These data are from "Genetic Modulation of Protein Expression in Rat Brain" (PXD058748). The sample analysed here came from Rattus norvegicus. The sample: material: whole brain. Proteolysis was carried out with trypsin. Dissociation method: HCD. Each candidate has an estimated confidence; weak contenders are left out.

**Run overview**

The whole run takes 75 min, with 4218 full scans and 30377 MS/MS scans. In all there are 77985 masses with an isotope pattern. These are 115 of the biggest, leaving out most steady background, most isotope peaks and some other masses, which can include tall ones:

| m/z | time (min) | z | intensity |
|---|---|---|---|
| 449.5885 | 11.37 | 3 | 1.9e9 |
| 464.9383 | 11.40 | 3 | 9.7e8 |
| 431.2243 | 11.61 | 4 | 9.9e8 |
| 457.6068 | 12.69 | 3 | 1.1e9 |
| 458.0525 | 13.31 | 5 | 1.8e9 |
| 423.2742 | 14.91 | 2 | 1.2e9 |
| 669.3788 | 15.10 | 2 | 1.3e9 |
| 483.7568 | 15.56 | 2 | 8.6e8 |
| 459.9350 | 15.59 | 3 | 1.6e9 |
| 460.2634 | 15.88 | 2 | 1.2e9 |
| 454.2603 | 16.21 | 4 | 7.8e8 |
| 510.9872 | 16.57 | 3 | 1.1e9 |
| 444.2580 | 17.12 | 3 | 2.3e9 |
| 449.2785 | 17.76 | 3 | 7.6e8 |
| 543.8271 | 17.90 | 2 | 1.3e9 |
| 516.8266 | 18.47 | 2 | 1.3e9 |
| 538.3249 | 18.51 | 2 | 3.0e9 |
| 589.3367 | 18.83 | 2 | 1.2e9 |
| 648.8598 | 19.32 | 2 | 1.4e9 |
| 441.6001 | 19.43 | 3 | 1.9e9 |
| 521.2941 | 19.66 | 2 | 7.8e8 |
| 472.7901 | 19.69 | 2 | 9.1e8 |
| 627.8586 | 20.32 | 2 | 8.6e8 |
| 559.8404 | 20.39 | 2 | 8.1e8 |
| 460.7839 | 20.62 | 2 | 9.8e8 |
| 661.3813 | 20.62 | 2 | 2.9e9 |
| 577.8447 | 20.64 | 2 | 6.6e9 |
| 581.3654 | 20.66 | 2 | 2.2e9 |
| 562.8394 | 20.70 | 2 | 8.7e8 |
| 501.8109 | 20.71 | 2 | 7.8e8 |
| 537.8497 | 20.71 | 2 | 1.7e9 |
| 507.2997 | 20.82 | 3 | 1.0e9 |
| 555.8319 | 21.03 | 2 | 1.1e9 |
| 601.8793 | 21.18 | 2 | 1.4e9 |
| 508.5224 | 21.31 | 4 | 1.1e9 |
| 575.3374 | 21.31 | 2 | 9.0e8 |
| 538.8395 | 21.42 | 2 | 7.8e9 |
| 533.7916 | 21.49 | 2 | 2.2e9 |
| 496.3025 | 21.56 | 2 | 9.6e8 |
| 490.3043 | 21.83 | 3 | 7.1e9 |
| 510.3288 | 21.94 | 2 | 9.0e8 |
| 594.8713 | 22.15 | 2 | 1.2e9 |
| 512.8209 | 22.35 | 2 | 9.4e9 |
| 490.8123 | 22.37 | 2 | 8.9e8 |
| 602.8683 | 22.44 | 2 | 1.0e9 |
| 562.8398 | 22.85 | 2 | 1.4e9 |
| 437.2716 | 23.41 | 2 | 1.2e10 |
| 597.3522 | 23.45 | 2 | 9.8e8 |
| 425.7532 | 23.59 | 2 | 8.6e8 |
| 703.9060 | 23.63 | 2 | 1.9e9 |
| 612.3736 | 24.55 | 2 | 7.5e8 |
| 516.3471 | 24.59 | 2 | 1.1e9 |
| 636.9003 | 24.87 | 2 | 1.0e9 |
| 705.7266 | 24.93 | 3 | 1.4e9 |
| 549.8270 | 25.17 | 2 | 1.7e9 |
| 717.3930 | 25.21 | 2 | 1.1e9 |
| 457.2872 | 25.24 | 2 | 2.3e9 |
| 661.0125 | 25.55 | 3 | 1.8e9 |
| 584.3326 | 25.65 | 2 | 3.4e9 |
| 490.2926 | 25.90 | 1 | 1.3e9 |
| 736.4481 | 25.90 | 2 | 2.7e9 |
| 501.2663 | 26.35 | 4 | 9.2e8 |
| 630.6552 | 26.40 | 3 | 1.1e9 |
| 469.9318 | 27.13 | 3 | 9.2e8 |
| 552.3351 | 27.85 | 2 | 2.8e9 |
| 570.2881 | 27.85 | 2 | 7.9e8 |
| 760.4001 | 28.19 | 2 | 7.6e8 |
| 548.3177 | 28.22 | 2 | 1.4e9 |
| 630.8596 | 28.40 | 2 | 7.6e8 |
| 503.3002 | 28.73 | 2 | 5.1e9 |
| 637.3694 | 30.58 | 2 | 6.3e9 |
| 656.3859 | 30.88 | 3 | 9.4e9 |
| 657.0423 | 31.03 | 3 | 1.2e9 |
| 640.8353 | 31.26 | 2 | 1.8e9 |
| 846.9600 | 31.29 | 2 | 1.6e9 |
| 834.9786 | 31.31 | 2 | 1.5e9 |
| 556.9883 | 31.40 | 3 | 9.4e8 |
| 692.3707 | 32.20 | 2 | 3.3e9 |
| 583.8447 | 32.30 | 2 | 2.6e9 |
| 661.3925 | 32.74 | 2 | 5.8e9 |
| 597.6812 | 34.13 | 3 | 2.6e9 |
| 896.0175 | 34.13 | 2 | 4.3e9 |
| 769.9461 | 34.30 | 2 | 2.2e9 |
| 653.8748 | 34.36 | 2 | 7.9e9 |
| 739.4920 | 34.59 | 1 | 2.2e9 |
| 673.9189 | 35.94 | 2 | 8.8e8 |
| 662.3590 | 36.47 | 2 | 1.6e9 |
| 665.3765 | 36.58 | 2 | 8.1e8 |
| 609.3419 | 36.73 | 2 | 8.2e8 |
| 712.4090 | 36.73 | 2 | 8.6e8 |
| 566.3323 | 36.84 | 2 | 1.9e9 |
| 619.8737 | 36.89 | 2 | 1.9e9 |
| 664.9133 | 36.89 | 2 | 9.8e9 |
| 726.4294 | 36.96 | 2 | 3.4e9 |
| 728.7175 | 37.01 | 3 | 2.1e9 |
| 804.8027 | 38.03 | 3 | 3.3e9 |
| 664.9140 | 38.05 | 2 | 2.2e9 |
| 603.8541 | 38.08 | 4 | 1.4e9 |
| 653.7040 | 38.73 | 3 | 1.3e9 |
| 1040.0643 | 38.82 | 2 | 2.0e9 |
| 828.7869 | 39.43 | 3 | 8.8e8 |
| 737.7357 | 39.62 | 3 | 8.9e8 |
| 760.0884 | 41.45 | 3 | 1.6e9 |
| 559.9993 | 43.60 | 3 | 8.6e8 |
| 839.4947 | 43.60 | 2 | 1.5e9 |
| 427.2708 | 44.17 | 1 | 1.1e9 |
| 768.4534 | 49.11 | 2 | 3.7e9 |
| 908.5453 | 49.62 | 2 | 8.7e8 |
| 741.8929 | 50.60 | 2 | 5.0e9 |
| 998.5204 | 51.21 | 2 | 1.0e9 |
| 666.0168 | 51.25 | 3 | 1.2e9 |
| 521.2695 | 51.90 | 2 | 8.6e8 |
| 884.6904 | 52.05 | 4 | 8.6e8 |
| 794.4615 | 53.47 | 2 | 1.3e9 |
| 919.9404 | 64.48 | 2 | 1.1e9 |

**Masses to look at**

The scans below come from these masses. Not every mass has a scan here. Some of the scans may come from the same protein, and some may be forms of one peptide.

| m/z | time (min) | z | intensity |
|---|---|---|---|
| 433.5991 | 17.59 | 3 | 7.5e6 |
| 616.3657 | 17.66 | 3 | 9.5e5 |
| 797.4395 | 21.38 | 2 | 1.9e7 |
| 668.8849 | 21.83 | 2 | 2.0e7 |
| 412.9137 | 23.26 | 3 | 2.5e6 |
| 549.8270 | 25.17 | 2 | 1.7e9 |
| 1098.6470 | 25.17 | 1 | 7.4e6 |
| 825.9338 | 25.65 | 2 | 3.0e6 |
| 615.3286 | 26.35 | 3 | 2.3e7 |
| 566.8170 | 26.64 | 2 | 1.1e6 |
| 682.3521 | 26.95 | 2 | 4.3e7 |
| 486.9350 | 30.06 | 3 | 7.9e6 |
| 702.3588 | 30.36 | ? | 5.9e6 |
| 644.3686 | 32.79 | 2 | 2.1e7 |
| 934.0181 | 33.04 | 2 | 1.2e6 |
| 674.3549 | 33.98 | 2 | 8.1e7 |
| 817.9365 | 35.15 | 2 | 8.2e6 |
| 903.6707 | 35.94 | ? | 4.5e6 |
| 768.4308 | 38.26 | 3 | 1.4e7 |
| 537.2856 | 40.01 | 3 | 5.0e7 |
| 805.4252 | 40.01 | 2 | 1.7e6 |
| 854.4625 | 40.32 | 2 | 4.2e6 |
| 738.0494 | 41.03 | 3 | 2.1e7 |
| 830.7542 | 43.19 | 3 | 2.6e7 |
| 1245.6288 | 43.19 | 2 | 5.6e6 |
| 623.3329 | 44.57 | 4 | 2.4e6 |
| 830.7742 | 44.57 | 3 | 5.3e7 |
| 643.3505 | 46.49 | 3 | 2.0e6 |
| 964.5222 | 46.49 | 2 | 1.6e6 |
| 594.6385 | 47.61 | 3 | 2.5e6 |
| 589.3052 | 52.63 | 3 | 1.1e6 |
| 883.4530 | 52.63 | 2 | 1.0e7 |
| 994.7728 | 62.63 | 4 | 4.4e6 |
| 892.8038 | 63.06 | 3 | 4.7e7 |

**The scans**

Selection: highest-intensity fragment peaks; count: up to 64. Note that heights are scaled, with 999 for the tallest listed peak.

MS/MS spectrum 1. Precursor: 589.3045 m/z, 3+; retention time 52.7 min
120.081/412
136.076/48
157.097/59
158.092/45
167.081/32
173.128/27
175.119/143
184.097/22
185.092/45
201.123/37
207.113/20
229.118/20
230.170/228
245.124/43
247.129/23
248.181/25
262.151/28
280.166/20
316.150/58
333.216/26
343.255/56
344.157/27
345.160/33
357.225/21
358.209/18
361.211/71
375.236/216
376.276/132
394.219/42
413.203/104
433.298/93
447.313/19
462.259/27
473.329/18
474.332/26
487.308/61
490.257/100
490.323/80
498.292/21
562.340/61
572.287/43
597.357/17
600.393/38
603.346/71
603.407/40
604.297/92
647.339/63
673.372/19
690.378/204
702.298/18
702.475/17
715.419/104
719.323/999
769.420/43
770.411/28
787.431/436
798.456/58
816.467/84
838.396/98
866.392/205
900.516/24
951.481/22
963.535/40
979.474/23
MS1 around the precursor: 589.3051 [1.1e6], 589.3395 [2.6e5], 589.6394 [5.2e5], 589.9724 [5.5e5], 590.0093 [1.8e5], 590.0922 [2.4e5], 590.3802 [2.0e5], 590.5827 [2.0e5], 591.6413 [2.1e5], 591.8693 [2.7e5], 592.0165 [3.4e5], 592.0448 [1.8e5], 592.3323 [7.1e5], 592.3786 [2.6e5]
Possible peptides:
* [TMT6plex]-MENDFLPSLDLSR - confident, 99%
Protein: Inositol polyphosphate 5-phosphatase OCRL (Ocrl, D3ZGS3)
Assigned peaks:
Imm-F 120.081
internal PS-CO 157.097
y1-NH3 158.092
internal PS-H2O 167.081
internal SL-CO 173.128
y1 175.119
internal PS 185.092
internal SL 201.123
internal LD 229.118
cleaved tag 230.170
y2-NH3 245.124
y2 262.151
internal SLD 316.150
a1 333.216
y3-H2O 357.225
y3-NH3 358.209
b1 361.211
y3 375.236
y7++ 394.219
internal PSLD 413.203
a2 462.259
b2 490.257
y5 603.346
b3 604.297
y6 690.378
b4-NH3 702.298
b4 719.323
y7-H2O 769.420
y7-NH3 770.411
y7 787.431
a5 838.396
b5 866.392
y8 900.516
a6 951.481
b6 979.474

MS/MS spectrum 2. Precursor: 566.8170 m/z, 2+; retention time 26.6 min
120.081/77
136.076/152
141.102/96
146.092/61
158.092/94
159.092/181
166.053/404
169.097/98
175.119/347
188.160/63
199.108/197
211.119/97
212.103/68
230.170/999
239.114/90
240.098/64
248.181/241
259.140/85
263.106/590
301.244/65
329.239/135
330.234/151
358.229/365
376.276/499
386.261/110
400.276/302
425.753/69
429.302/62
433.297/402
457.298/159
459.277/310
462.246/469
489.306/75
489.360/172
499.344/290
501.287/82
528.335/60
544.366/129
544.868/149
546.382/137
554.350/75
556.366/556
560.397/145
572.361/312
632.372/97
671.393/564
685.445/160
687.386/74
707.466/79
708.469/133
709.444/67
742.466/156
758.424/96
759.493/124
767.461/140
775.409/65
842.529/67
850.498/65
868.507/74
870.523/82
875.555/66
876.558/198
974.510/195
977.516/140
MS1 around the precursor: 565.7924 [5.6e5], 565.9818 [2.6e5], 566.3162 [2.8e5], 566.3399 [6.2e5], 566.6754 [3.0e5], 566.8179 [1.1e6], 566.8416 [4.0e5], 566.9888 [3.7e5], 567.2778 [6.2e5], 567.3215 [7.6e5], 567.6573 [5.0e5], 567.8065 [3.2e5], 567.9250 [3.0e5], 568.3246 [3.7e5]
Possible peptides:
* [TMT6plex]-QVVDWTR - fairly confident, 95%
Protein: Connector enhancer of kinase suppressor of ras 3 (Cnksr3, Q5SGD7)
Assigned peaks:
y1-NH3 158.092
Imm-W 159.092
y1 175.119
cleaved tag 230.170
y2-NH3 259.140
a1 330.234
b1 358.229
a2 429.302
b2 457.298
y3 462.246
b3 556.366
b4 671.393
y6 775.409

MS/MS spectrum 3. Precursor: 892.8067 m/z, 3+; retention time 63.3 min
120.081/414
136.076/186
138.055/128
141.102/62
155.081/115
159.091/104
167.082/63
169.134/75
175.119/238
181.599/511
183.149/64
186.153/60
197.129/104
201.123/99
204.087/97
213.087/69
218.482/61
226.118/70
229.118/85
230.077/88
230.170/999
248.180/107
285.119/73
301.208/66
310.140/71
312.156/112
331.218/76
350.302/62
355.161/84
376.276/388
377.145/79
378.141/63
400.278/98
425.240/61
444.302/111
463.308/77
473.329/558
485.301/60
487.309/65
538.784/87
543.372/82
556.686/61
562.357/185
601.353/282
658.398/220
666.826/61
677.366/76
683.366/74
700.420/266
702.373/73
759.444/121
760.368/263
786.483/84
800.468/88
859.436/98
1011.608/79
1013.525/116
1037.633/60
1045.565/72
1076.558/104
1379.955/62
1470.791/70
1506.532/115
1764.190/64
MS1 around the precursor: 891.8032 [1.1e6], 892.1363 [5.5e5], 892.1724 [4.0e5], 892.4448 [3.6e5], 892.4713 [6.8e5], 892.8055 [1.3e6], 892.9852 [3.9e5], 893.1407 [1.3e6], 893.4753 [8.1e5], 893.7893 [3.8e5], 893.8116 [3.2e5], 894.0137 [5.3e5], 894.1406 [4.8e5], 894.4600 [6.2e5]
Possible peptides:
* [TMT6plex]-AVSNVFNDVVELDSGDGNITLLR - fairly confident, 90%
Protein: Ubiquitin carboxyl-terminal hydrolase MINDY (Mindy4, A0ABK0M5K7)
Assigned peaks:
Imm-F 120.081
y1 175.119
cleaved tag 230.170
b1 301.208
b2 400.278
b3 487.309
b4 601.353
b5 700.420
y7 786.483
y10 1045.565
b8 1076.558

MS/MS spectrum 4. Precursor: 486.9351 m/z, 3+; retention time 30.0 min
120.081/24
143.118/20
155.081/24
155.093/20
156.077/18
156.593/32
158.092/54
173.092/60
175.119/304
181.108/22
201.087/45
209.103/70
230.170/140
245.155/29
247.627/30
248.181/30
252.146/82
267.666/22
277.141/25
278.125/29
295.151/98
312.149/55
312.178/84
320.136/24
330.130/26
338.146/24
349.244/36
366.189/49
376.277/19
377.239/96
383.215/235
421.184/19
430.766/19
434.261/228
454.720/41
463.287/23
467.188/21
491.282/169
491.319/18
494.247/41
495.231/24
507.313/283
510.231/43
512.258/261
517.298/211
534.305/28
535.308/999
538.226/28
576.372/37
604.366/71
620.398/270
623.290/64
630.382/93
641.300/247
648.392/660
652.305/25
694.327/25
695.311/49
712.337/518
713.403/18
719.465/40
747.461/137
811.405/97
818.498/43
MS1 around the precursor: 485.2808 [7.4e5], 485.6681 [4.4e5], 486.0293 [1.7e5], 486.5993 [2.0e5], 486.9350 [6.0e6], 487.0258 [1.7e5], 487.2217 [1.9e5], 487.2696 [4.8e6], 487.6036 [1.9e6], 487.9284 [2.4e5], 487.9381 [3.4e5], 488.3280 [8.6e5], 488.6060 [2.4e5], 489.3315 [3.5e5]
Possible peptides:
* [TMT6plex]-FGTLVAEEAHR - confident, 99%
Protein: ATP-binding cassette sub-family D member 2 (Abcd2, Q9QY44)
Assigned peaks:
Imm-F 120.081
y2++ 156.593
y1-NH3 158.092
internal AE-CO 173.092
y1 175.119
internal AH-CO 181.108
internal AE 201.087
internal AH 209.103
cleaved tag 230.170
y4-H2O++ 247.627
y2-NH3 295.151
y5-H2O++ 312.149
y2 312.178
internal EAH-H2O 320.136
internal AEE 330.130
internal EAH 338.146
a1 349.244
y3-NH3 366.189
b1 377.239
y3 383.215
b2 434.261
internal EEAH 467.188
y4-H2O 494.247
y4-NH3 495.231
a3 507.313
y4 512.258
b3-H2O 517.298
b3 535.308
a4 620.398
y5-H2O 623.290
b4-H2O 630.382
y5 641.300
b4 648.392
y6-H2O 694.327
y6-NH3 695.311
y6 712.337
a5 719.465
b5 747.461
y7 811.405
b6 818.498

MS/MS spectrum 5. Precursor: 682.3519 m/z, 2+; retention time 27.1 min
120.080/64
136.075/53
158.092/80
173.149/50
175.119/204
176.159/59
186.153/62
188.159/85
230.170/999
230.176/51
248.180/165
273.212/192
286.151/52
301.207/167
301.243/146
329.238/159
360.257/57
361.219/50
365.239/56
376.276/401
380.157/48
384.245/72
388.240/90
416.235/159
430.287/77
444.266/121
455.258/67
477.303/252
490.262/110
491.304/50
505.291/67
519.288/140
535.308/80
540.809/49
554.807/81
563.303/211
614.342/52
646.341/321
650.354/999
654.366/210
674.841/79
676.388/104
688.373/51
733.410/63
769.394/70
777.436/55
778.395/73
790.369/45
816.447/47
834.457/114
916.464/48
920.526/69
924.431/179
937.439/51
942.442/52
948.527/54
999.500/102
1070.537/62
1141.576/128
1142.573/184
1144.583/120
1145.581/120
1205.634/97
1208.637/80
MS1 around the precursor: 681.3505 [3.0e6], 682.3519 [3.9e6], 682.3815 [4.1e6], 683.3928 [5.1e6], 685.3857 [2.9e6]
Possible peptides:
* [TMT6plex]-AM[Oxidation]FDYDK[TMT6plex] - fairly confident, 90%
Protein: Disks large homolog 2 (Dlg2, Q63622)
Assigned peaks:
Imm-F 120.080
Imm-Y 136.075
cleaved tag 230.170
a1 273.212
b1 301.207
y1 376.276
b2-CH4SO 384.245
y2 491.304
b4-CH4SO 646.341
prec-CH4SO++ 650.354
y3 654.366
y4 769.394
y5 916.464
b6-CH4SO 924.431
y6-CH4SO 999.500

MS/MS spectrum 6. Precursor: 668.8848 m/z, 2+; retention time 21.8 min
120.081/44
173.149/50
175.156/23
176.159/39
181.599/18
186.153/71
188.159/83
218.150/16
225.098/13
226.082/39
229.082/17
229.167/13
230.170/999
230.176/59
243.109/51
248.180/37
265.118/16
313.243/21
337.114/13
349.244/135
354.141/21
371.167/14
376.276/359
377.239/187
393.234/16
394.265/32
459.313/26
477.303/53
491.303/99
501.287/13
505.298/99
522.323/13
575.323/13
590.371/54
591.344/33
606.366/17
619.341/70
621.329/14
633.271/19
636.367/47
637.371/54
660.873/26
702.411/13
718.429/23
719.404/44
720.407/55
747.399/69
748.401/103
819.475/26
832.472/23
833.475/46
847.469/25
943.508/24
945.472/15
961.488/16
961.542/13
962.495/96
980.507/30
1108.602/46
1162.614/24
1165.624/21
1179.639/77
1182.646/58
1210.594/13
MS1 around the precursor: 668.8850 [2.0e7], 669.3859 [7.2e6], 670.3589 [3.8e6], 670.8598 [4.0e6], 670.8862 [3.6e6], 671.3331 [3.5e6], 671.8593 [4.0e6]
Possible peptides:
* [TMT6plex]-FQNQVDK[TMT6plex] - confident, 99%
Protein: Choline-phosphate cytidylyltransferase B (Pcyt1b, Q9QZC4)
Assigned peaks:
Imm-F 120.081
cleaved tag 230.170
a1 349.244
internal QNQ 371.167
y1 376.276
b1 377.239
a2 477.303
y2 491.303
b2 505.298
y3 590.371
a3 591.344
b3 619.341
y4 718.429
a4 719.404
b4 747.399
y5 832.472
y6-NH3 943.508
b6 961.488

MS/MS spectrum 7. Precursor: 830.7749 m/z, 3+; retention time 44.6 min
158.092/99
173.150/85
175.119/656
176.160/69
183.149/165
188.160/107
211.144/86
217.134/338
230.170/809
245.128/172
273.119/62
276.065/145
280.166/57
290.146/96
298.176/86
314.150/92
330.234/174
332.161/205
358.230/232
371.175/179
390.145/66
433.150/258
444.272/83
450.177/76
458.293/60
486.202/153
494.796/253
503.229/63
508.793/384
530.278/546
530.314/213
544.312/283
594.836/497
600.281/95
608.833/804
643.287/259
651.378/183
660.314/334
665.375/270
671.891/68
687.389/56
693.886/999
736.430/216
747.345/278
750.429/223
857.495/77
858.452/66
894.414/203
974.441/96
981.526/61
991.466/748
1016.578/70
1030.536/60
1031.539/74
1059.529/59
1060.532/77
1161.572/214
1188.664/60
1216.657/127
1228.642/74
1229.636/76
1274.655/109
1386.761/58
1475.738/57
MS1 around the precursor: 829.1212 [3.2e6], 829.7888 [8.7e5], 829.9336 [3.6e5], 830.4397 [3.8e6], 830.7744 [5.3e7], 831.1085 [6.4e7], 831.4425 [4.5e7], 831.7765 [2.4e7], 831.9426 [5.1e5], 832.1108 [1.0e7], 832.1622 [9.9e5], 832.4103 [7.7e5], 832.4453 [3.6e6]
Possible peptides:
* [TMT6plex]-QGDK[TMT6plex]EAELGLPFSPLC[Carbamidomethyl]DR - confident, 99%
Protein: Phosphodiesterase (Pde1a, A0A8I5Y792)
Assigned peaks:
y1-NH3 158.092
y1 175.119
internal LP-CO 183.149
internal LP 211.144
internal PF-CO 217.134
cleaved tag 230.170
internal PF 245.128
y2-NH3 273.119
internal C[Carbamidomethyl]D 276.065
internal SPL-H2O 280.166
y2 290.146
internal SPL 298.176
internal PFS-H2O 314.150
a1 330.234
internal PFS 332.161
b1 358.230
internal PLC[Carbamidomethyl] 371.175
y3-NH3 433.150
b4++ 444.272
y3 450.177
internal PLC[Carbamidomethyl]D 486.202
b5++ 508.793
b3 530.278
internal GDK[TMT6plex] 530.314
b6++ 544.312
b7++ 608.833
y5-NH3 643.287
y5 660.314
b8++ 665.375
internal K[TMT6plex]EAE 687.389
b9++ 693.886
y6 747.345
b10++ 750.429
y7 894.414
y8-NH3 974.441
y8 991.466
b5 1016.578
y10 1161.572
a7 1188.664
b7 1216.657
y11 1274.655
b9 1386.761

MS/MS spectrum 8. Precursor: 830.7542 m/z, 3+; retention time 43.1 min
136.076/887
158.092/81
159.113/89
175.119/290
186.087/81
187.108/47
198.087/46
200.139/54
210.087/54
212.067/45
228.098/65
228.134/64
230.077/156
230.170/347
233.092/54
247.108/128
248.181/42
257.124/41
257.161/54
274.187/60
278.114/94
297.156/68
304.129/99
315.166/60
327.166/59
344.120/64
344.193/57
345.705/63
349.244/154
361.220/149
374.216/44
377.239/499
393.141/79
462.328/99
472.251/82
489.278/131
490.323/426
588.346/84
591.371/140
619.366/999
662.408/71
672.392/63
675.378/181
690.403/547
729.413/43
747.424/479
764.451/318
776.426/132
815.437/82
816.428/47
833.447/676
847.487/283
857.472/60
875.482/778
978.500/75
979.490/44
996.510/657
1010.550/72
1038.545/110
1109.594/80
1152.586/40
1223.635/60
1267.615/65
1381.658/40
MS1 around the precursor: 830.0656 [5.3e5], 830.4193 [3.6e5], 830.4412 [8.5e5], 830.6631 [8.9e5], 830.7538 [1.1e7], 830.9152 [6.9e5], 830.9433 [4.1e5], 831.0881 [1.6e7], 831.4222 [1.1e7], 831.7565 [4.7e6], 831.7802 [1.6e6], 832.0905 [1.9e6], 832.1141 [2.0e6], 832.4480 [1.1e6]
Possible peptides:
* [TMT6plex]-FIEAGQYNDNLYGTSVQSVR - confident, 99%
Protein: Disks large homolog 2 (Dlg2, Q63622)
Assigned peaks:
Imm-Y 136.076
y1-NH3 158.092
internal SV-CO 159.113
y1 175.119
internal GQ 186.087
internal SV 187.108
internal NL-CO 200.139
internal NL 228.134
internal ND 230.077
cleaved tag 230.170
internal AGQ 257.124
y2-NH3 257.161
y2 274.187
internal YN 278.114
internal SVQ-H2O 297.156
internal SVQ 315.166
internal NDN 344.120
y3-NH3 344.193
a1 349.244
y3 361.220
b1 377.239
internal YND 393.141
a2 462.328
y4-NH3 472.251
y4 489.278
b2 490.323
y5 588.346
a3 591.371
b3 619.366
a4 662.408
b4-H2O 672.392
y6 675.378
b4 690.403
b5-H2O 729.413
b5 747.424
y7 776.426
y8-H2O 815.437
y8-NH3 816.428
y8 833.447
a6 847.487
b6-H2O 857.472
b6 875.482
y9-H2O 978.500
y9-NH3 979.490
y9 996.510
a7 1010.550
b7 1038.545
y10 1109.594
b8 1152.586
y11 1223.635
b9 1267.615
b10 1381.658

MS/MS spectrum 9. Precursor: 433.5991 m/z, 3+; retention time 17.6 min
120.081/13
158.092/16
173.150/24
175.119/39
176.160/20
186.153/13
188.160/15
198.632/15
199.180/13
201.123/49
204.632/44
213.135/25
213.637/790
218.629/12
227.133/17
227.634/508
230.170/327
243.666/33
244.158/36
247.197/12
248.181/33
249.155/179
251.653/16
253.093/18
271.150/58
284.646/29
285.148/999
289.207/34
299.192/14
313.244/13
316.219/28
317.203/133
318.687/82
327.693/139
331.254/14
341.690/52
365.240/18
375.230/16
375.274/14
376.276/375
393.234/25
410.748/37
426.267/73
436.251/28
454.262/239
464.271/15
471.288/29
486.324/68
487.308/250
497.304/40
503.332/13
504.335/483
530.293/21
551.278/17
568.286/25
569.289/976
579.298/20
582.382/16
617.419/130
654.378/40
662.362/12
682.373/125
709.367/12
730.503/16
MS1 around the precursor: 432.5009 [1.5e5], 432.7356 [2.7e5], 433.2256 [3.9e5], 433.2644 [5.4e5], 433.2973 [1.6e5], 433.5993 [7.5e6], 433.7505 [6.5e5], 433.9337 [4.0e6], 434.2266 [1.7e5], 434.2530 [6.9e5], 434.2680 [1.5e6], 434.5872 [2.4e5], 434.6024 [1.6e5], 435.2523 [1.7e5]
Possible peptides:
* [TMT6plex]-SHDLIQK[TMT6plex] - confident, 99%
Protein: Choline-phosphate cytidylyltransferase B (Pcyt1b, Q9QZC4)
Assigned peaks:
b2-H2O++ 218.629
b2++ 227.634
cleaved tag 230.170
y2-NH3++ 244.158
internal HD 253.093
b3++ 285.148
a1 289.207
b1 317.203
b4++ 341.690
y1 376.276
a2 426.267
b2-H2O 436.251
b2 454.262
y2-H2O 486.324
y2-NH3 487.308
y2 504.335
b3-H2O 551.278
b3 569.289
y3 617.419
a4 654.378
b4 682.373
y4 730.503

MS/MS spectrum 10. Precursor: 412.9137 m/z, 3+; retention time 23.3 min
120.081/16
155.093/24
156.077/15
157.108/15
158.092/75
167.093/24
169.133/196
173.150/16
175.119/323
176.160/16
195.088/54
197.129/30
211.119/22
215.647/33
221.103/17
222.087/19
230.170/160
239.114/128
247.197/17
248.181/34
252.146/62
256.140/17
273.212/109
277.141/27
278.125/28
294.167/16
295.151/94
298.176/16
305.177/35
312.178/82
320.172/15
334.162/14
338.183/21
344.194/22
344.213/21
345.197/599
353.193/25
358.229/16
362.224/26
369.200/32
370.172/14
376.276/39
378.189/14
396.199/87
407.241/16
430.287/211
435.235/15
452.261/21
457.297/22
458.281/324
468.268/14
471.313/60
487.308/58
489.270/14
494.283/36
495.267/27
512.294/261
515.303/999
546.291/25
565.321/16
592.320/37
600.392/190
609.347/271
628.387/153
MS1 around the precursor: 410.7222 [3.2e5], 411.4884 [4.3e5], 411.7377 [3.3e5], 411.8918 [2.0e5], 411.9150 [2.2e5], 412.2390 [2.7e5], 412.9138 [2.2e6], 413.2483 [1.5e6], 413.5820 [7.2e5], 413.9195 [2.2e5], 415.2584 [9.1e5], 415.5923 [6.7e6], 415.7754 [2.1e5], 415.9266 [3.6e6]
Possible peptides:
* [TMT6plex]-DIGLPVTHR - confident, 99%
Protein: Kinase suppressor of ras 1 (Ksr1, A0A8I6AAT0)
Assigned peaks:
y1-H2O 157.108
y1-NH3 158.092
internal PV-CO 169.133
y1 175.119
internal PV 197.129
internal TH-CO 211.119
internal TH-H2O 221.103
cleaved tag 230.170
internal TH 239.114
y2-H2O 294.167
y2-NH3 295.151
internal PVT 298.176
y5++ 305.177
y2 312.178
internal VTH-H2O 320.172
internal VTH 338.183
b1 345.197
y3-NH3 396.199
prec-NH3+++ 407.241
a2 430.287
internal PVTH 435.235
b2 458.281
a3 487.308
y4-H2O 494.283
y4-NH3 495.267
y4 512.294
b3 515.303
y5-NH3 592.320
a4 600.392
y5 609.347
b4 628.387

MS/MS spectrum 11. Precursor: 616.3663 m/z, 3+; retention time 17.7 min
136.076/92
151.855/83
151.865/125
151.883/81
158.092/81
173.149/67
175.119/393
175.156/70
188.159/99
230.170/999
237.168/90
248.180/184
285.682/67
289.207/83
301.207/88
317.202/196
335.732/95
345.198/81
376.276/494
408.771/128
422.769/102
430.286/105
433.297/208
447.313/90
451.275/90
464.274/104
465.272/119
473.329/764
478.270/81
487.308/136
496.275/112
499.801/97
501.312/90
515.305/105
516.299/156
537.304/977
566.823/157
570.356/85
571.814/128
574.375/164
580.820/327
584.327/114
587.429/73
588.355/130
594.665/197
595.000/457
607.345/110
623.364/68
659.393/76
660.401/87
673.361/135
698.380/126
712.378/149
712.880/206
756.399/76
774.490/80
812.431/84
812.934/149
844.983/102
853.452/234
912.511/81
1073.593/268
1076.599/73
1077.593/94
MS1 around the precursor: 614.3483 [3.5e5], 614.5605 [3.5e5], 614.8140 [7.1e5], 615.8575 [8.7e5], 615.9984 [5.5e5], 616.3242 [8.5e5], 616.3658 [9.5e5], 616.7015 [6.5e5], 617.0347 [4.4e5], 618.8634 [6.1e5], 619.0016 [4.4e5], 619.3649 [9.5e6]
Possible peptides:
* [TMT6plex]-K[TMT6plex]AGENDSITPK[TMT6plex] - confident, 99%
Protein: THUMP domain containing 2 (Thumpd2, A0A0G2KA02)
Assigned peaks:
cleaved tag 230.170
y2++ 237.168
y1 376.276
b4++ 422.769
y2 473.329
b6++ 537.304
b7-H2O++ 571.814
y3 574.375
b7++ 580.820
b1 587.429
y5 774.490
b6 1073.593

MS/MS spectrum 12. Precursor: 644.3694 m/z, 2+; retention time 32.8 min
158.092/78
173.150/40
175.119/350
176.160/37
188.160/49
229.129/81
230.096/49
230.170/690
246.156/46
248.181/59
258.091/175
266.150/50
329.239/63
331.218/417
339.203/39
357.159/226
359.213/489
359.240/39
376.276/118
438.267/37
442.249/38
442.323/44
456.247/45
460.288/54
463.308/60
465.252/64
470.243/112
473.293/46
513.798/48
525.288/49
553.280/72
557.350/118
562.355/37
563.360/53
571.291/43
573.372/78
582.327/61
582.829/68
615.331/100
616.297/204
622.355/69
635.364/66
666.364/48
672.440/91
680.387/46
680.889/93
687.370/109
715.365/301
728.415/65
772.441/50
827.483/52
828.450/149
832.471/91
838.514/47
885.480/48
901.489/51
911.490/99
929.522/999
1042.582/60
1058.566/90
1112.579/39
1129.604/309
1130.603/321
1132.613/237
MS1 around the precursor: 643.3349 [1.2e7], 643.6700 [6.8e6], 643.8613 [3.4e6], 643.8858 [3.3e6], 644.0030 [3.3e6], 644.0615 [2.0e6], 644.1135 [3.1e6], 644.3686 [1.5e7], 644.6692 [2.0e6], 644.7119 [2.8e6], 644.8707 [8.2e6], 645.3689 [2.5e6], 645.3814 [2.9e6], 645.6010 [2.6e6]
Possible peptides:
* [TMT6plex]-EPC[Carbamidomethyl]VLTLAR - confident, 99%
Protein: Inositol polyphosphate 5-phosphatase OCRL (Ocrl, D3ZGS3)
Assigned peaks:
y1-NH3 158.092
y1 175.119
y2-NH3 229.129
internal PC[Carbamidomethyl]-CO 230.096
cleaved tag 230.170
y2 246.156
internal PC[Carbamidomethyl] 258.091
a1 331.218
internal PC[Carbamidomethyl]V 357.159
b1 359.213
y3 359.240
y4 460.288
internal PC[Carbamidomethyl]VL 470.243
internal PC[Carbamidomethyl]VLT 571.291
y5 573.372
b3 616.297
prec-H2O++ 635.364
y6 672.440
a4 687.370
b4 715.365
b5 828.450
y7 832.471
b6-H2O 911.490
y8 929.522
b7 1042.582

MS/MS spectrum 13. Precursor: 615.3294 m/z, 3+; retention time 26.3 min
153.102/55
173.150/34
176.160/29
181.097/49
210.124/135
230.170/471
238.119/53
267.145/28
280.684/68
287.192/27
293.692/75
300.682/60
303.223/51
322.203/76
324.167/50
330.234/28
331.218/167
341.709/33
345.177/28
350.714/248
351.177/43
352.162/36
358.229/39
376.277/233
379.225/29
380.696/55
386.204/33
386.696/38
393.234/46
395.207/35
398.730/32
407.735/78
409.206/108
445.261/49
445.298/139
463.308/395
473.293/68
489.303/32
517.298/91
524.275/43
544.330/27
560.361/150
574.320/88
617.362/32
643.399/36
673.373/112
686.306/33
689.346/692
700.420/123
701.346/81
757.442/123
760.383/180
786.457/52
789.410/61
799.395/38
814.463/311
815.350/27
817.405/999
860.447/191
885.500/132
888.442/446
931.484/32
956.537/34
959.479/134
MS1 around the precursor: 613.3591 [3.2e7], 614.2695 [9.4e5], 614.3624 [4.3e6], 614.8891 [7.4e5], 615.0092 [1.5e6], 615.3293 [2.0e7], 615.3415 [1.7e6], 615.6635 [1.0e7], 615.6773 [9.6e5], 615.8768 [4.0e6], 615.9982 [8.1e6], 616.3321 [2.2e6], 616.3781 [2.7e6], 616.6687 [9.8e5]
Possible peptides:
* [TMT6plex]-VQDLEAAQALAQSDR - fairly confident, 90%
Protein: Unconventional myosin-Vb (Myo5b, P70569)
Assigned peaks:
y6++ 345.177
y7++ 380.696
a3 544.330
y6 689.346
y7 760.383
y8 888.442
y9 959.479

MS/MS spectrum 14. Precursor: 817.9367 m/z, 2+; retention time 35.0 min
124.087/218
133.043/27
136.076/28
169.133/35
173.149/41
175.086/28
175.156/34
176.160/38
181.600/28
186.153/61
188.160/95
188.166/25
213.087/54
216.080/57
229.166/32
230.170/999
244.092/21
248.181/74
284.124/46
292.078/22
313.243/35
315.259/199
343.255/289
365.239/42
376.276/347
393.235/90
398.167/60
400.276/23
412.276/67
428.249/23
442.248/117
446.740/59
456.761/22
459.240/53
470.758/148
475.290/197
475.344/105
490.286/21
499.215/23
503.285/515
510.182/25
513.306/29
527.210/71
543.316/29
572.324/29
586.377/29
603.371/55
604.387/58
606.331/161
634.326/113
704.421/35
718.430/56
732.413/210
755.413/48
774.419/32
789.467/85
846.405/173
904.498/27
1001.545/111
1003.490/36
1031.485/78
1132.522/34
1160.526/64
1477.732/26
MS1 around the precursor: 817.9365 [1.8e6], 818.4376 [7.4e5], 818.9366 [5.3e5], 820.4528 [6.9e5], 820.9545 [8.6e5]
Possible peptides:
* [TMT6plex]-LC[Carbamidomethyl]MPDANEVK[TMT6plex] - confident, 99%
Protein: Inositol polyphosphate 5-phosphatase OCRL (Ocrl, D3ZGS3)
Assigned peaks:
Imm-C(cam) 133.043
internal PD 213.087
cleaved tag 230.170
internal NE 244.092
internal PDA 284.124
internal C[Carbamidomethyl]M 292.078
a1 315.259
b1 343.255
y1 376.276
internal PDAN 398.167
a2 475.290
y2 475.344
b2 503.285
internal PDANE 527.210
y3-H2O 586.377
y3 604.387
a3 606.331
b3 634.326
y4 718.430
y5 789.467
b5 846.405
y6 904.498
y7 1001.545
a7 1003.490
b7 1031.485
b8 1160.526

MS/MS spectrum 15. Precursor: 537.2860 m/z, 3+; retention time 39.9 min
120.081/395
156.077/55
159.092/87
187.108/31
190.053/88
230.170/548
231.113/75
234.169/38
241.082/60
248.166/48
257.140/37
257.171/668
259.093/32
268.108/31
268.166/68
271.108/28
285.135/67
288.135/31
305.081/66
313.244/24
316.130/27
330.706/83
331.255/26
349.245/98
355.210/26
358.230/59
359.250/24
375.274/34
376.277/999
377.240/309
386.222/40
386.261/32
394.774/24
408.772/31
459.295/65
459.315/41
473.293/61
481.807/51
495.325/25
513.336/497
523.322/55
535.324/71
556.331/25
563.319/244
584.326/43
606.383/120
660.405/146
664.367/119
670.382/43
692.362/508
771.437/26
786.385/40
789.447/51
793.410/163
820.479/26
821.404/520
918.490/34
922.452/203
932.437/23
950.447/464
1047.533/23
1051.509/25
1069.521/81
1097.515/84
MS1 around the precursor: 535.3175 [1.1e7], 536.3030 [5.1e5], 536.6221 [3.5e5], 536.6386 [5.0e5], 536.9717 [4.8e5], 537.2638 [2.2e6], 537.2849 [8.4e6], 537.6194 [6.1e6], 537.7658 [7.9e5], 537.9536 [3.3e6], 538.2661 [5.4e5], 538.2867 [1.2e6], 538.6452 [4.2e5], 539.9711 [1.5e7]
Possible peptides:
* [TMT6plex]-FWEEEFHK[TMT6plex] - confident, 99%
Protein: Cysteine--tRNA ligase, cytoplasmic (Cars1, A6HYC6)
Assigned peaks:
Imm-F 120.081
Imm-W 159.092
cleaved tag 230.170
internal EE-H2O 241.082
internal FH-CO 257.140
y2++ 257.171
internal EE 259.093
internal FH 285.135
internal WE-CO 288.135
internal WE 316.130
y3++ 330.706
a1 349.245
y1-NH3 359.250
y1 376.277
b1 377.240
y4-H2O++ 386.222
y2-H2O 495.325
y2 513.336
a2 535.324
b2 563.319
y3 660.405
a3 664.367
b3 692.362
y4-H2O 771.437
y4 789.447
a4 793.410
b4 821.404
y5 918.490
a5 922.452
b5-H2O 932.437
b5 950.447
y6 1047.533
a6 1069.521
b6 1097.515

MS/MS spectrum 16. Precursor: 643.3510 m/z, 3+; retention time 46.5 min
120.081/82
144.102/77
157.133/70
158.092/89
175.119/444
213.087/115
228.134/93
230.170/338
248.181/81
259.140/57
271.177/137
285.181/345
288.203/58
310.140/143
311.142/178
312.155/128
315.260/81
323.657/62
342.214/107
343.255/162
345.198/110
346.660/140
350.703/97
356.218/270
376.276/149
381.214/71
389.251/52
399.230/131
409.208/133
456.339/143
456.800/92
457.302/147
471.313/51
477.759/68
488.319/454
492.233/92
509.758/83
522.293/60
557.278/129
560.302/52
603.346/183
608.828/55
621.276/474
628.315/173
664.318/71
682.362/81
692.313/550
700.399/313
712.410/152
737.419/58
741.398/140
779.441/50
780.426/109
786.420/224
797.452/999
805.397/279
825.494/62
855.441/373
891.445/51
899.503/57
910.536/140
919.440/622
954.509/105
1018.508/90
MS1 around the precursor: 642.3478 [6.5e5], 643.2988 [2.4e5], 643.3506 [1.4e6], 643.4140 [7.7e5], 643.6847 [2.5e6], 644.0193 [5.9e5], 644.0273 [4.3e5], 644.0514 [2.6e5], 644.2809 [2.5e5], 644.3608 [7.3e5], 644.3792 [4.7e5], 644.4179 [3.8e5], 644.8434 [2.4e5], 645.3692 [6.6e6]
Possible peptides:
* [TMT6plex]-DM[Oxidation]EALNVLPPDVLTR - confident, 99%
Protein: Cysteine--tRNA ligase, cytoplasmic (Cars1, A6HYC6)
Assigned peaks:
y1-NH3 158.092
y1 175.119
internal PD 213.087
internal LN 228.134
cleaved tag 230.170
y2-NH3 259.140
internal PPD 310.140
internal PDV 312.155
b1 345.198
y6++ 350.703
y3 389.251
y7++ 399.230
internal PPDV 409.208
y4 488.319
b2 492.233
internal PPDVL 522.293
b3-CH4SO 557.278
y5 603.346
b3 621.276
b4-CH4SO 628.315
a4 664.318
b4 692.313
y6 700.399
b5-CH4SO 741.398
y7-H2O 779.441
y7-NH3 780.426
y7 797.452
b5 805.397
b6-CH4SO 855.441
a6 891.445
y8 910.536
b6 919.440
b7-CH4SO 954.509
b7 1018.508

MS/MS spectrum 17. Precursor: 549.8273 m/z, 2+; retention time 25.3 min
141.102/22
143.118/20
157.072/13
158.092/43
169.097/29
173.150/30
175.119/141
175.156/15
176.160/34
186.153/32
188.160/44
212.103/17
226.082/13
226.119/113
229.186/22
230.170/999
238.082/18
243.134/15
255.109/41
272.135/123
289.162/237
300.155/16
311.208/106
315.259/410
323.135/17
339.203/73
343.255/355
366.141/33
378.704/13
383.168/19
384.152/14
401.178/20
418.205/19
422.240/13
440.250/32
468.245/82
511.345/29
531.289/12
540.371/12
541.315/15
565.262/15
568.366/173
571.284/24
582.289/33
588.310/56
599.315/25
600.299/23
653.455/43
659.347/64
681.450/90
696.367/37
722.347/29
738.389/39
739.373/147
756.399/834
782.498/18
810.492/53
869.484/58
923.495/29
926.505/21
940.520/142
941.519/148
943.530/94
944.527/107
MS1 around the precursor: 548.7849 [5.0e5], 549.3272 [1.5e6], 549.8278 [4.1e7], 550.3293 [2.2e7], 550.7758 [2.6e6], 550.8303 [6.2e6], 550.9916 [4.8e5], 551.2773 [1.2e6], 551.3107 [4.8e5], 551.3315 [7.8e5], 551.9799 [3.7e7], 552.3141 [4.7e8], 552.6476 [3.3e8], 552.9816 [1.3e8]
Possible peptides:
* [TMT6plex]-IPAGLENR - confident, 99%
Protein: D-dopachrome decarboxylase (Ddt, P80254)
Assigned peaks:
internal PA-CO 141.102
y1-NH3 158.092
internal PA 169.097
y1 175.119
internal PAG 226.119
cleaved tag 230.170
internal LE 243.134
y2-NH3 272.135
y2 289.162
internal GLE 300.155
a1 315.259
internal PAGL 339.203
b1 343.255
y7++ 378.704
y3-NH3 401.178
y3 418.205
internal PAGLE 468.245
b3 511.345
y4 531.289
a4 540.371
prec-NH3++ 541.315
b4 568.366
y5-NH3 571.284
internal PAGLEN 582.289
y5 588.310
a5 653.455
y6 659.347
b5 681.450
y7-H2O 738.389
y7-NH3 739.373
y7 756.399
a6 782.498
b6 810.492

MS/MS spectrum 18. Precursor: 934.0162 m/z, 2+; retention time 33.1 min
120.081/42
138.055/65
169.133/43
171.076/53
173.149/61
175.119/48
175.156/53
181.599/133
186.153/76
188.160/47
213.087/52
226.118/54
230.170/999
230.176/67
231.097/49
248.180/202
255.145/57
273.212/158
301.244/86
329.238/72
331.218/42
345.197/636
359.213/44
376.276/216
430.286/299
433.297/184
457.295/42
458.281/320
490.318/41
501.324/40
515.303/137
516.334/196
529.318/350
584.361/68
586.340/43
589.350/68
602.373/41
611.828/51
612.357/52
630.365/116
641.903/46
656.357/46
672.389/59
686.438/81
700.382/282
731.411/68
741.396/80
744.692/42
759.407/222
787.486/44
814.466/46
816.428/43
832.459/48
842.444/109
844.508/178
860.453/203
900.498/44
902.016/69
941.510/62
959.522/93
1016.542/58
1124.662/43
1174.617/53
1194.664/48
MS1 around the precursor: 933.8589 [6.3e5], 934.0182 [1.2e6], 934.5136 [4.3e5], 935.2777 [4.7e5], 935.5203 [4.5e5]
Possible peptides:
* [TMT6plex]-DIATETVGTGIM[Oxidation]GK[TMT6plex] - confident, 99%
Protein: Inositol polyphosphate 5-phosphatase OCRL (Ocrl, D3ZGS3)
Assigned peaks:
internal TE-H2O 213.087
cleaved tag 230.170
internal TE 231.097
b1 345.197
y1 376.276
a2 430.286
y2 433.297
b2 458.281
a3 501.324
y3-CH4SO 516.334
b3 529.318
a4 602.373
b4-H2O 612.357
b4 630.365
y5-CH4SO 686.438
a5 731.411
b5-H2O 741.396
b5 759.407
y6-CH4SO 787.486
a6 832.459
b6-H2O 842.444
y7-CH4SO 844.508
b6 860.453
prec-CH4SO++ 902.016
b7-H2O 941.510
b7 959.522
b8 1016.542
b10 1174.617

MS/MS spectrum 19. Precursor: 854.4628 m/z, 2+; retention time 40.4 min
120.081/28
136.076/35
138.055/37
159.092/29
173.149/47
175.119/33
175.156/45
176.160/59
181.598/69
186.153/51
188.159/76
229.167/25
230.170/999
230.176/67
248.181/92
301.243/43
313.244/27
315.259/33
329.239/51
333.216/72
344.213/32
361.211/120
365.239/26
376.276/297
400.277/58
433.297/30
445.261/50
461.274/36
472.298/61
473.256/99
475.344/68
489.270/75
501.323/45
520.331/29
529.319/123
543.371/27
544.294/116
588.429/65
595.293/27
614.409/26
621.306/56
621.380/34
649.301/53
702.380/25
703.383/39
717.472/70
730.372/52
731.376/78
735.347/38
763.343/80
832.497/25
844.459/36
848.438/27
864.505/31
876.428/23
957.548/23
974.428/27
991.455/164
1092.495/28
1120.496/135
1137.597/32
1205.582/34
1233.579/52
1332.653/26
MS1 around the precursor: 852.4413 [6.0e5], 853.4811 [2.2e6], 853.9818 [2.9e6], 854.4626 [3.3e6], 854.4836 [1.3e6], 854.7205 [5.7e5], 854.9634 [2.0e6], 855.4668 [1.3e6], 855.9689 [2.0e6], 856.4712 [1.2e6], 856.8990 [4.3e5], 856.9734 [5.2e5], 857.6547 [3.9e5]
Possible peptides:
* [TMT6plex]-VQEEEM[Oxidation]ELVK[TMT6plex] - tentative, 55%
* another sequence or form - tentative, 45%
Protein: Echinoderm microtubule-associated protein-like 3 (Eml3, D4A4R1), if the peptide is right
Assigned peaks:
cleaved tag 230.170
a1 301.243
b1 329.239
y1 376.276
y2 475.344
y3 588.429
y4 717.472
y5 864.505
b6-NH3 974.428
b6 991.455
b7 1120.496
b8 1233.579
b9 1332.653

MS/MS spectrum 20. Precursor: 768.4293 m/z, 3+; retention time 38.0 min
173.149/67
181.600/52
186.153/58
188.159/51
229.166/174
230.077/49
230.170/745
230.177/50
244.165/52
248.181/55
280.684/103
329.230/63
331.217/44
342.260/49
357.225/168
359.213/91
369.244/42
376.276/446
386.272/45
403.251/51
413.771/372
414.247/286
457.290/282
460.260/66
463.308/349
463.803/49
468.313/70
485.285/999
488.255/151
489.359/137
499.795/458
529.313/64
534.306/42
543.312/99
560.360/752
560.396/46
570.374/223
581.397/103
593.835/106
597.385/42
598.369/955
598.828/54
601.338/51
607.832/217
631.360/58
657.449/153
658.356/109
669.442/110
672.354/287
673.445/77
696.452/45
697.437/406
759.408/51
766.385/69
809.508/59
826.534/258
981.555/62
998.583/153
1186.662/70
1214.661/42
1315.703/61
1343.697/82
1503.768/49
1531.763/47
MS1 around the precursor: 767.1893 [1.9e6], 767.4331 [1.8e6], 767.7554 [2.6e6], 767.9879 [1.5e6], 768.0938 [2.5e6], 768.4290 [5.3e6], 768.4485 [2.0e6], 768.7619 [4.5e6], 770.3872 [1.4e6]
Possible peptides:
* [TMT6plex]-RVILDGDSEEMGVIPSK[TMT6plex] - confident, 99%
Protein: Disks large homolog 2 (Dlg2, Q63622)
Assigned peaks:
cleaved tag 230.170
y3++ 280.684
y1 376.276
b1 386.272
b5++ 413.771
y2 463.308
b2-NH3 468.313
b7++ 499.795
b8-H2O++ 534.306
b8++ 543.312
y3 560.360
b3-NH3 581.397
b9-H2O++ 598.828
b9++ 607.832
b10++ 672.354
y4 673.445
b12++ 766.385
b5-NH3 809.508
b5 826.534
b7-NH3 981.555
b7 998.583
a9 1186.662
b9 1214.661
a10 1315.703
b10 1343.697
a12 1503.768
b12 1531.763

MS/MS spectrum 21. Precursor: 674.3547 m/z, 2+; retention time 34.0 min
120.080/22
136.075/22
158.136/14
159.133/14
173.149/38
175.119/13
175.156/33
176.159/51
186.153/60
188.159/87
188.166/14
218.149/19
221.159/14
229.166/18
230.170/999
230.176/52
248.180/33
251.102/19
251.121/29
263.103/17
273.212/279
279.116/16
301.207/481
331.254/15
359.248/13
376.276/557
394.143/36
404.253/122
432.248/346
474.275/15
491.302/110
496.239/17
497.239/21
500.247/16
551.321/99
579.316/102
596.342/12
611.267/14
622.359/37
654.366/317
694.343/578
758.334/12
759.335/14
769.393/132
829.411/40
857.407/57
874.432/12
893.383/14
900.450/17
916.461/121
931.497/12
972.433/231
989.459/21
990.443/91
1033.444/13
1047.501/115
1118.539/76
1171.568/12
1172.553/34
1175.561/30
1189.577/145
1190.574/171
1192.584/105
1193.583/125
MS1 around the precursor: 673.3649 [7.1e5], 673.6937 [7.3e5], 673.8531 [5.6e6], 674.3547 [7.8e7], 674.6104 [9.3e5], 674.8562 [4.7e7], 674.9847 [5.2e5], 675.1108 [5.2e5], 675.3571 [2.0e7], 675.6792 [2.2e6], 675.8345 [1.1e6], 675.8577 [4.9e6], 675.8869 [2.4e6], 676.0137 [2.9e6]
Relative to scan 5, the neutral mass is about 15.99 Da lighter. Shared peaks include that scan's b1, y1, y2, y3, y4 and y5.
Possible peptides:
* [TMT6plex]-AMFDYDK[TMT6plex] - confident, 99%
Protein: Disks large homolog 2 (Dlg2, Q63622)
Assigned peaks:
Imm-F 120.080
Imm-Y 136.075
cleaved tag 230.170
internal MF-CO 251.121
internal FD 263.103
a1 273.212
internal MF 279.116
b1 301.207
y1-NH3 359.248
y1 376.276
internal MFD 394.143
a2 404.253
b2 432.248
y2-NH3 474.275
y2 491.302
a3 551.321
b3 579.316
y3 654.366
b4 694.343
y4 769.393
a5 829.411
b5 857.407
y5 916.461
b6 972.433
y6 1047.501

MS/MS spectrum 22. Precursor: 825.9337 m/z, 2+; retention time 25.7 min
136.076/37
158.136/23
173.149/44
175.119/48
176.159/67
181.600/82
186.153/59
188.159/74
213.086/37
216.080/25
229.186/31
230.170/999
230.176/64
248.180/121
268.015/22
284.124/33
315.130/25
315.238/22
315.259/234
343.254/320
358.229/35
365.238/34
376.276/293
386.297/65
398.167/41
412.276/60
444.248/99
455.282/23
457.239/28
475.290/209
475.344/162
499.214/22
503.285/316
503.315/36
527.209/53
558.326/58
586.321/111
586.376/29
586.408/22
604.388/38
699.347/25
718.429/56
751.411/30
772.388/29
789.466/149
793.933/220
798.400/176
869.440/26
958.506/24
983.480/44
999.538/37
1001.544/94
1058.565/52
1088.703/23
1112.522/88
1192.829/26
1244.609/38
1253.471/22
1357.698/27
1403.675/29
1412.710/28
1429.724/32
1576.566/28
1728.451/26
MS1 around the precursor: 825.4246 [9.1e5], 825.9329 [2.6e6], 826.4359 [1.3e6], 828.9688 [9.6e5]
Compared with scan 14, this peptide measures about 15.99 Da heavier. Recurring here: that scan's b1, b2, y1, y2, y3, y4, y5 and y7.
Possible peptides:
* [TMT6plex]-LC[Carbamidomethyl]M[Oxidation]PDANEVK[TMT6plex] - confident, 99%
Protein: Inositol polyphosphate 5-phosphatase OCRL (Ocrl, D3ZGS3)
Assigned peaks:
cleaved tag 230.170
internal PDA 284.124
internal ANE 315.130
a1 315.259
b1 343.254
y1 376.276
internal PDAN 398.167
a2 475.290
y2 475.344
b2 503.285
internal PDANE 527.209
b3-CH4SO 586.321
y3-H2O 586.376
y3 604.388
y4 718.429
y5 789.466
prec-CH4SO++ 793.933
b5-CH4SO 798.400
b6-CH4SO 869.440
b7-CH4SO 983.480
y7 1001.544
b8-CH4SO 1112.522
y9-CH4SO 1244.609

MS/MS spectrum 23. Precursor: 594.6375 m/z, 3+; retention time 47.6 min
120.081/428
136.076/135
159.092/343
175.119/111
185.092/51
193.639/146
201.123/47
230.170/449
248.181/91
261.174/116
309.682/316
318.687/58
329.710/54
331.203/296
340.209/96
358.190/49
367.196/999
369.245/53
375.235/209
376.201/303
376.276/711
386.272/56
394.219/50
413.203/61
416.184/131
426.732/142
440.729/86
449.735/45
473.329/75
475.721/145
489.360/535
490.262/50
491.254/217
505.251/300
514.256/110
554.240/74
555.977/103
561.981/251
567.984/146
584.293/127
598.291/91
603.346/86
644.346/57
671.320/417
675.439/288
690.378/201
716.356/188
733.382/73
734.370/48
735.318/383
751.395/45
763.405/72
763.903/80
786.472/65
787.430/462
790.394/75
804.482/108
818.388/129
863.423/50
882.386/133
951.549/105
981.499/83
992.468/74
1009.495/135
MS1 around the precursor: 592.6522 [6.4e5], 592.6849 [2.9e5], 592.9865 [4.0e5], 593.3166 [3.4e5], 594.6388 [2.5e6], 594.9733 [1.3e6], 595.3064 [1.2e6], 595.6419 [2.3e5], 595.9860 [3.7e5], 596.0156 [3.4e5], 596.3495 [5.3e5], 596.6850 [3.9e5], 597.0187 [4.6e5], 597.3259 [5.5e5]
Against scan 1, this peptide measures about 16.00 Da heavier. Recurring here: scan 1's y1, y3, y5, y6, y7 and y7++. Moved by the same mass: that scan's b4 to 735.318, b5 to 882.386.
Possible peptides:
* [TMT6plex]-M[Oxidation]ENDFLPSLDLSR - confident, 99%
Protein: Inositol polyphosphate 5-phosphatase OCRL (Ocrl, D3ZGS3)
Assigned peaks:
Imm-F 120.081
y1 175.119
cleaved tag 230.170
y3 375.235
y7++ 394.219
y4 490.262
y5 603.346
b4-CH4SO 671.320
y6 690.378
b4 735.318
y7 787.430
b5-CH4SO 818.388
b5 882.386

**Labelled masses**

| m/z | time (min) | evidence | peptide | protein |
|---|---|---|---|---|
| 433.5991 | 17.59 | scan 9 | [TMT6plex]-SHDLIQK[TMT6plex] | Pcyt1b |
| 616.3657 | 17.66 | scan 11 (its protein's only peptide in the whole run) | [TMT6plex]-K[TMT6plex]AGENDSITPK[TMT6plex] | Thumpd2 (rests on one peptide) |
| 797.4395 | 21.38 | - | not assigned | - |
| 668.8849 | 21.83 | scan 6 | [TMT6plex]-FQNQVDK[TMT6plex] | Pcyt1b |
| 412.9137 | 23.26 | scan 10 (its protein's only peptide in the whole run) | [TMT6plex]-DIGLPVTHR | Ksr1 (rests on one peptide) |
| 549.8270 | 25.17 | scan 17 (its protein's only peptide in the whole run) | [TMT6plex]-IPAGLENR | Ddt (rests on one peptide) |
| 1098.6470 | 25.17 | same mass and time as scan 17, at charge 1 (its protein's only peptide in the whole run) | [TMT6plex]-IPAGLENR | Ddt (rests on one peptide) |
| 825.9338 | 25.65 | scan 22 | [TMT6plex]-LC[Carbamidomethyl]M[Oxidation]PDANEVK[TMT6plex] | Ocrl |
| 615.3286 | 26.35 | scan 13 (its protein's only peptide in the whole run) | [TMT6plex]-VQDLEAAQALAQSDR | Myo5b (rests on one peptide) |
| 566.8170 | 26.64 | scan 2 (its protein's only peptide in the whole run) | [TMT6plex]-QVVDWTR | Cnksr3 (rests on one peptide) |
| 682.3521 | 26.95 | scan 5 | [TMT6plex]-AM[Oxidation]FDYDK[TMT6plex] | Dlg2 |
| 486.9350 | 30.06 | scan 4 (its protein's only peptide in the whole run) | [TMT6plex]-FGTLVAEEAHR | Abcd2 (rests on one peptide) |
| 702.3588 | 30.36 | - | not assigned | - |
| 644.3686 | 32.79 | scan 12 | [TMT6plex]-EPC[Carbamidomethyl]VLTLAR | Ocrl |
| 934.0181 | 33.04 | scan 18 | [TMT6plex]-DIATETVGTGIM[Oxidation]GK[TMT6plex] | Ocrl |
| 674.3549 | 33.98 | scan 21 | [TMT6plex]-AMFDYDK[TMT6plex] | Dlg2 |
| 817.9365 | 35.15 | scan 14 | [TMT6plex]-LC[Carbamidomethyl]MPDANEVK[TMT6plex] | Ocrl |
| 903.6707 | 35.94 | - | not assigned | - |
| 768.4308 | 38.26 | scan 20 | [TMT6plex]-RVILDGDSEEMGVIPSK[TMT6plex] | Dlg2 |
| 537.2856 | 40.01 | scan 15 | [TMT6plex]-FWEEEFHK[TMT6plex] | Cars1 |
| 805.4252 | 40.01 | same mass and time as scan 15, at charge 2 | [TMT6plex]-FWEEEFHK[TMT6plex] | Cars1 |
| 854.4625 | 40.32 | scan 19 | [TMT6plex]-VQEEEM[Oxidation]ELVK[TMT6plex] (uncertain) | Eml3, if the peptide is right |
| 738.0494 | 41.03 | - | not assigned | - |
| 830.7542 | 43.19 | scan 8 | [TMT6plex]-FIEAGQYNDNLYGTSVQSVR | Dlg2 |
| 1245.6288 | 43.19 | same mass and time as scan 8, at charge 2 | [TMT6plex]-FIEAGQYNDNLYGTSVQSVR | Dlg2 |
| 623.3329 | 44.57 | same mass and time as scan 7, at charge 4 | [TMT6plex]-QGDK[TMT6plex]EAELGLPFSPLC[Carbamidomethyl]DR | Pde1a |
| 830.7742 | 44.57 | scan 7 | [TMT6plex]-QGDK[TMT6plex]EAELGLPFSPLC[Carbamidomethyl]DR | Pde1a |
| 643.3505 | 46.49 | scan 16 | [TMT6plex]-DM[Oxidation]EALNVLPPDVLTR | Cars1 |
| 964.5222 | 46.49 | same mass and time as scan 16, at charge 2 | [TMT6plex]-DM[Oxidation]EALNVLPPDVLTR | Cars1 |
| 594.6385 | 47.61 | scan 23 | [TMT6plex]-M[Oxidation]ENDFLPSLDLSR | Ocrl |
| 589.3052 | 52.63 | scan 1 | [TMT6plex]-MENDFLPSLDLSR | Ocrl |
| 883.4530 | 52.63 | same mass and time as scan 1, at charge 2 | [TMT6plex]-MENDFLPSLDLSR | Ocrl |
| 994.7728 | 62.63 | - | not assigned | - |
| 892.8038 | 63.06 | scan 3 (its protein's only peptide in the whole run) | [TMT6plex]-AVSNVFNDVVELDSGDGNITLLR | Mindy4 (rests on one peptide) |

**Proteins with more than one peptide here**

- Scans 1, 12, 14, 18, 22 and 23: 4 peptides of Inositol polyphosphate 5-phosphatase OCRL (Ocrl, D3ZGS3). These scans cover residues 29-37, 339-352, 428-437 and 558-570 of its 902 residues.
- Scans 5, 8, 20 and 21: 3 peptides of Disks large homolog 2 (Dlg2, Q63622). These scans cover residues 543-549, 583-599 and 726-745 of its 852 residues.
- Scans 6 and 9: 2 peptides of Choline-phosphate cytidylyltransferase B (Pcyt1b, Q9QZC4). These scans cover residues 242-248 and 271-277 of its 369 residues.
- Scans 15 and 16: 2 peptides of Cysteine--tRNA ligase, cytoplasmic (Cars1, A6HYC6). These scans cover residues 301-323 of its 831 residues.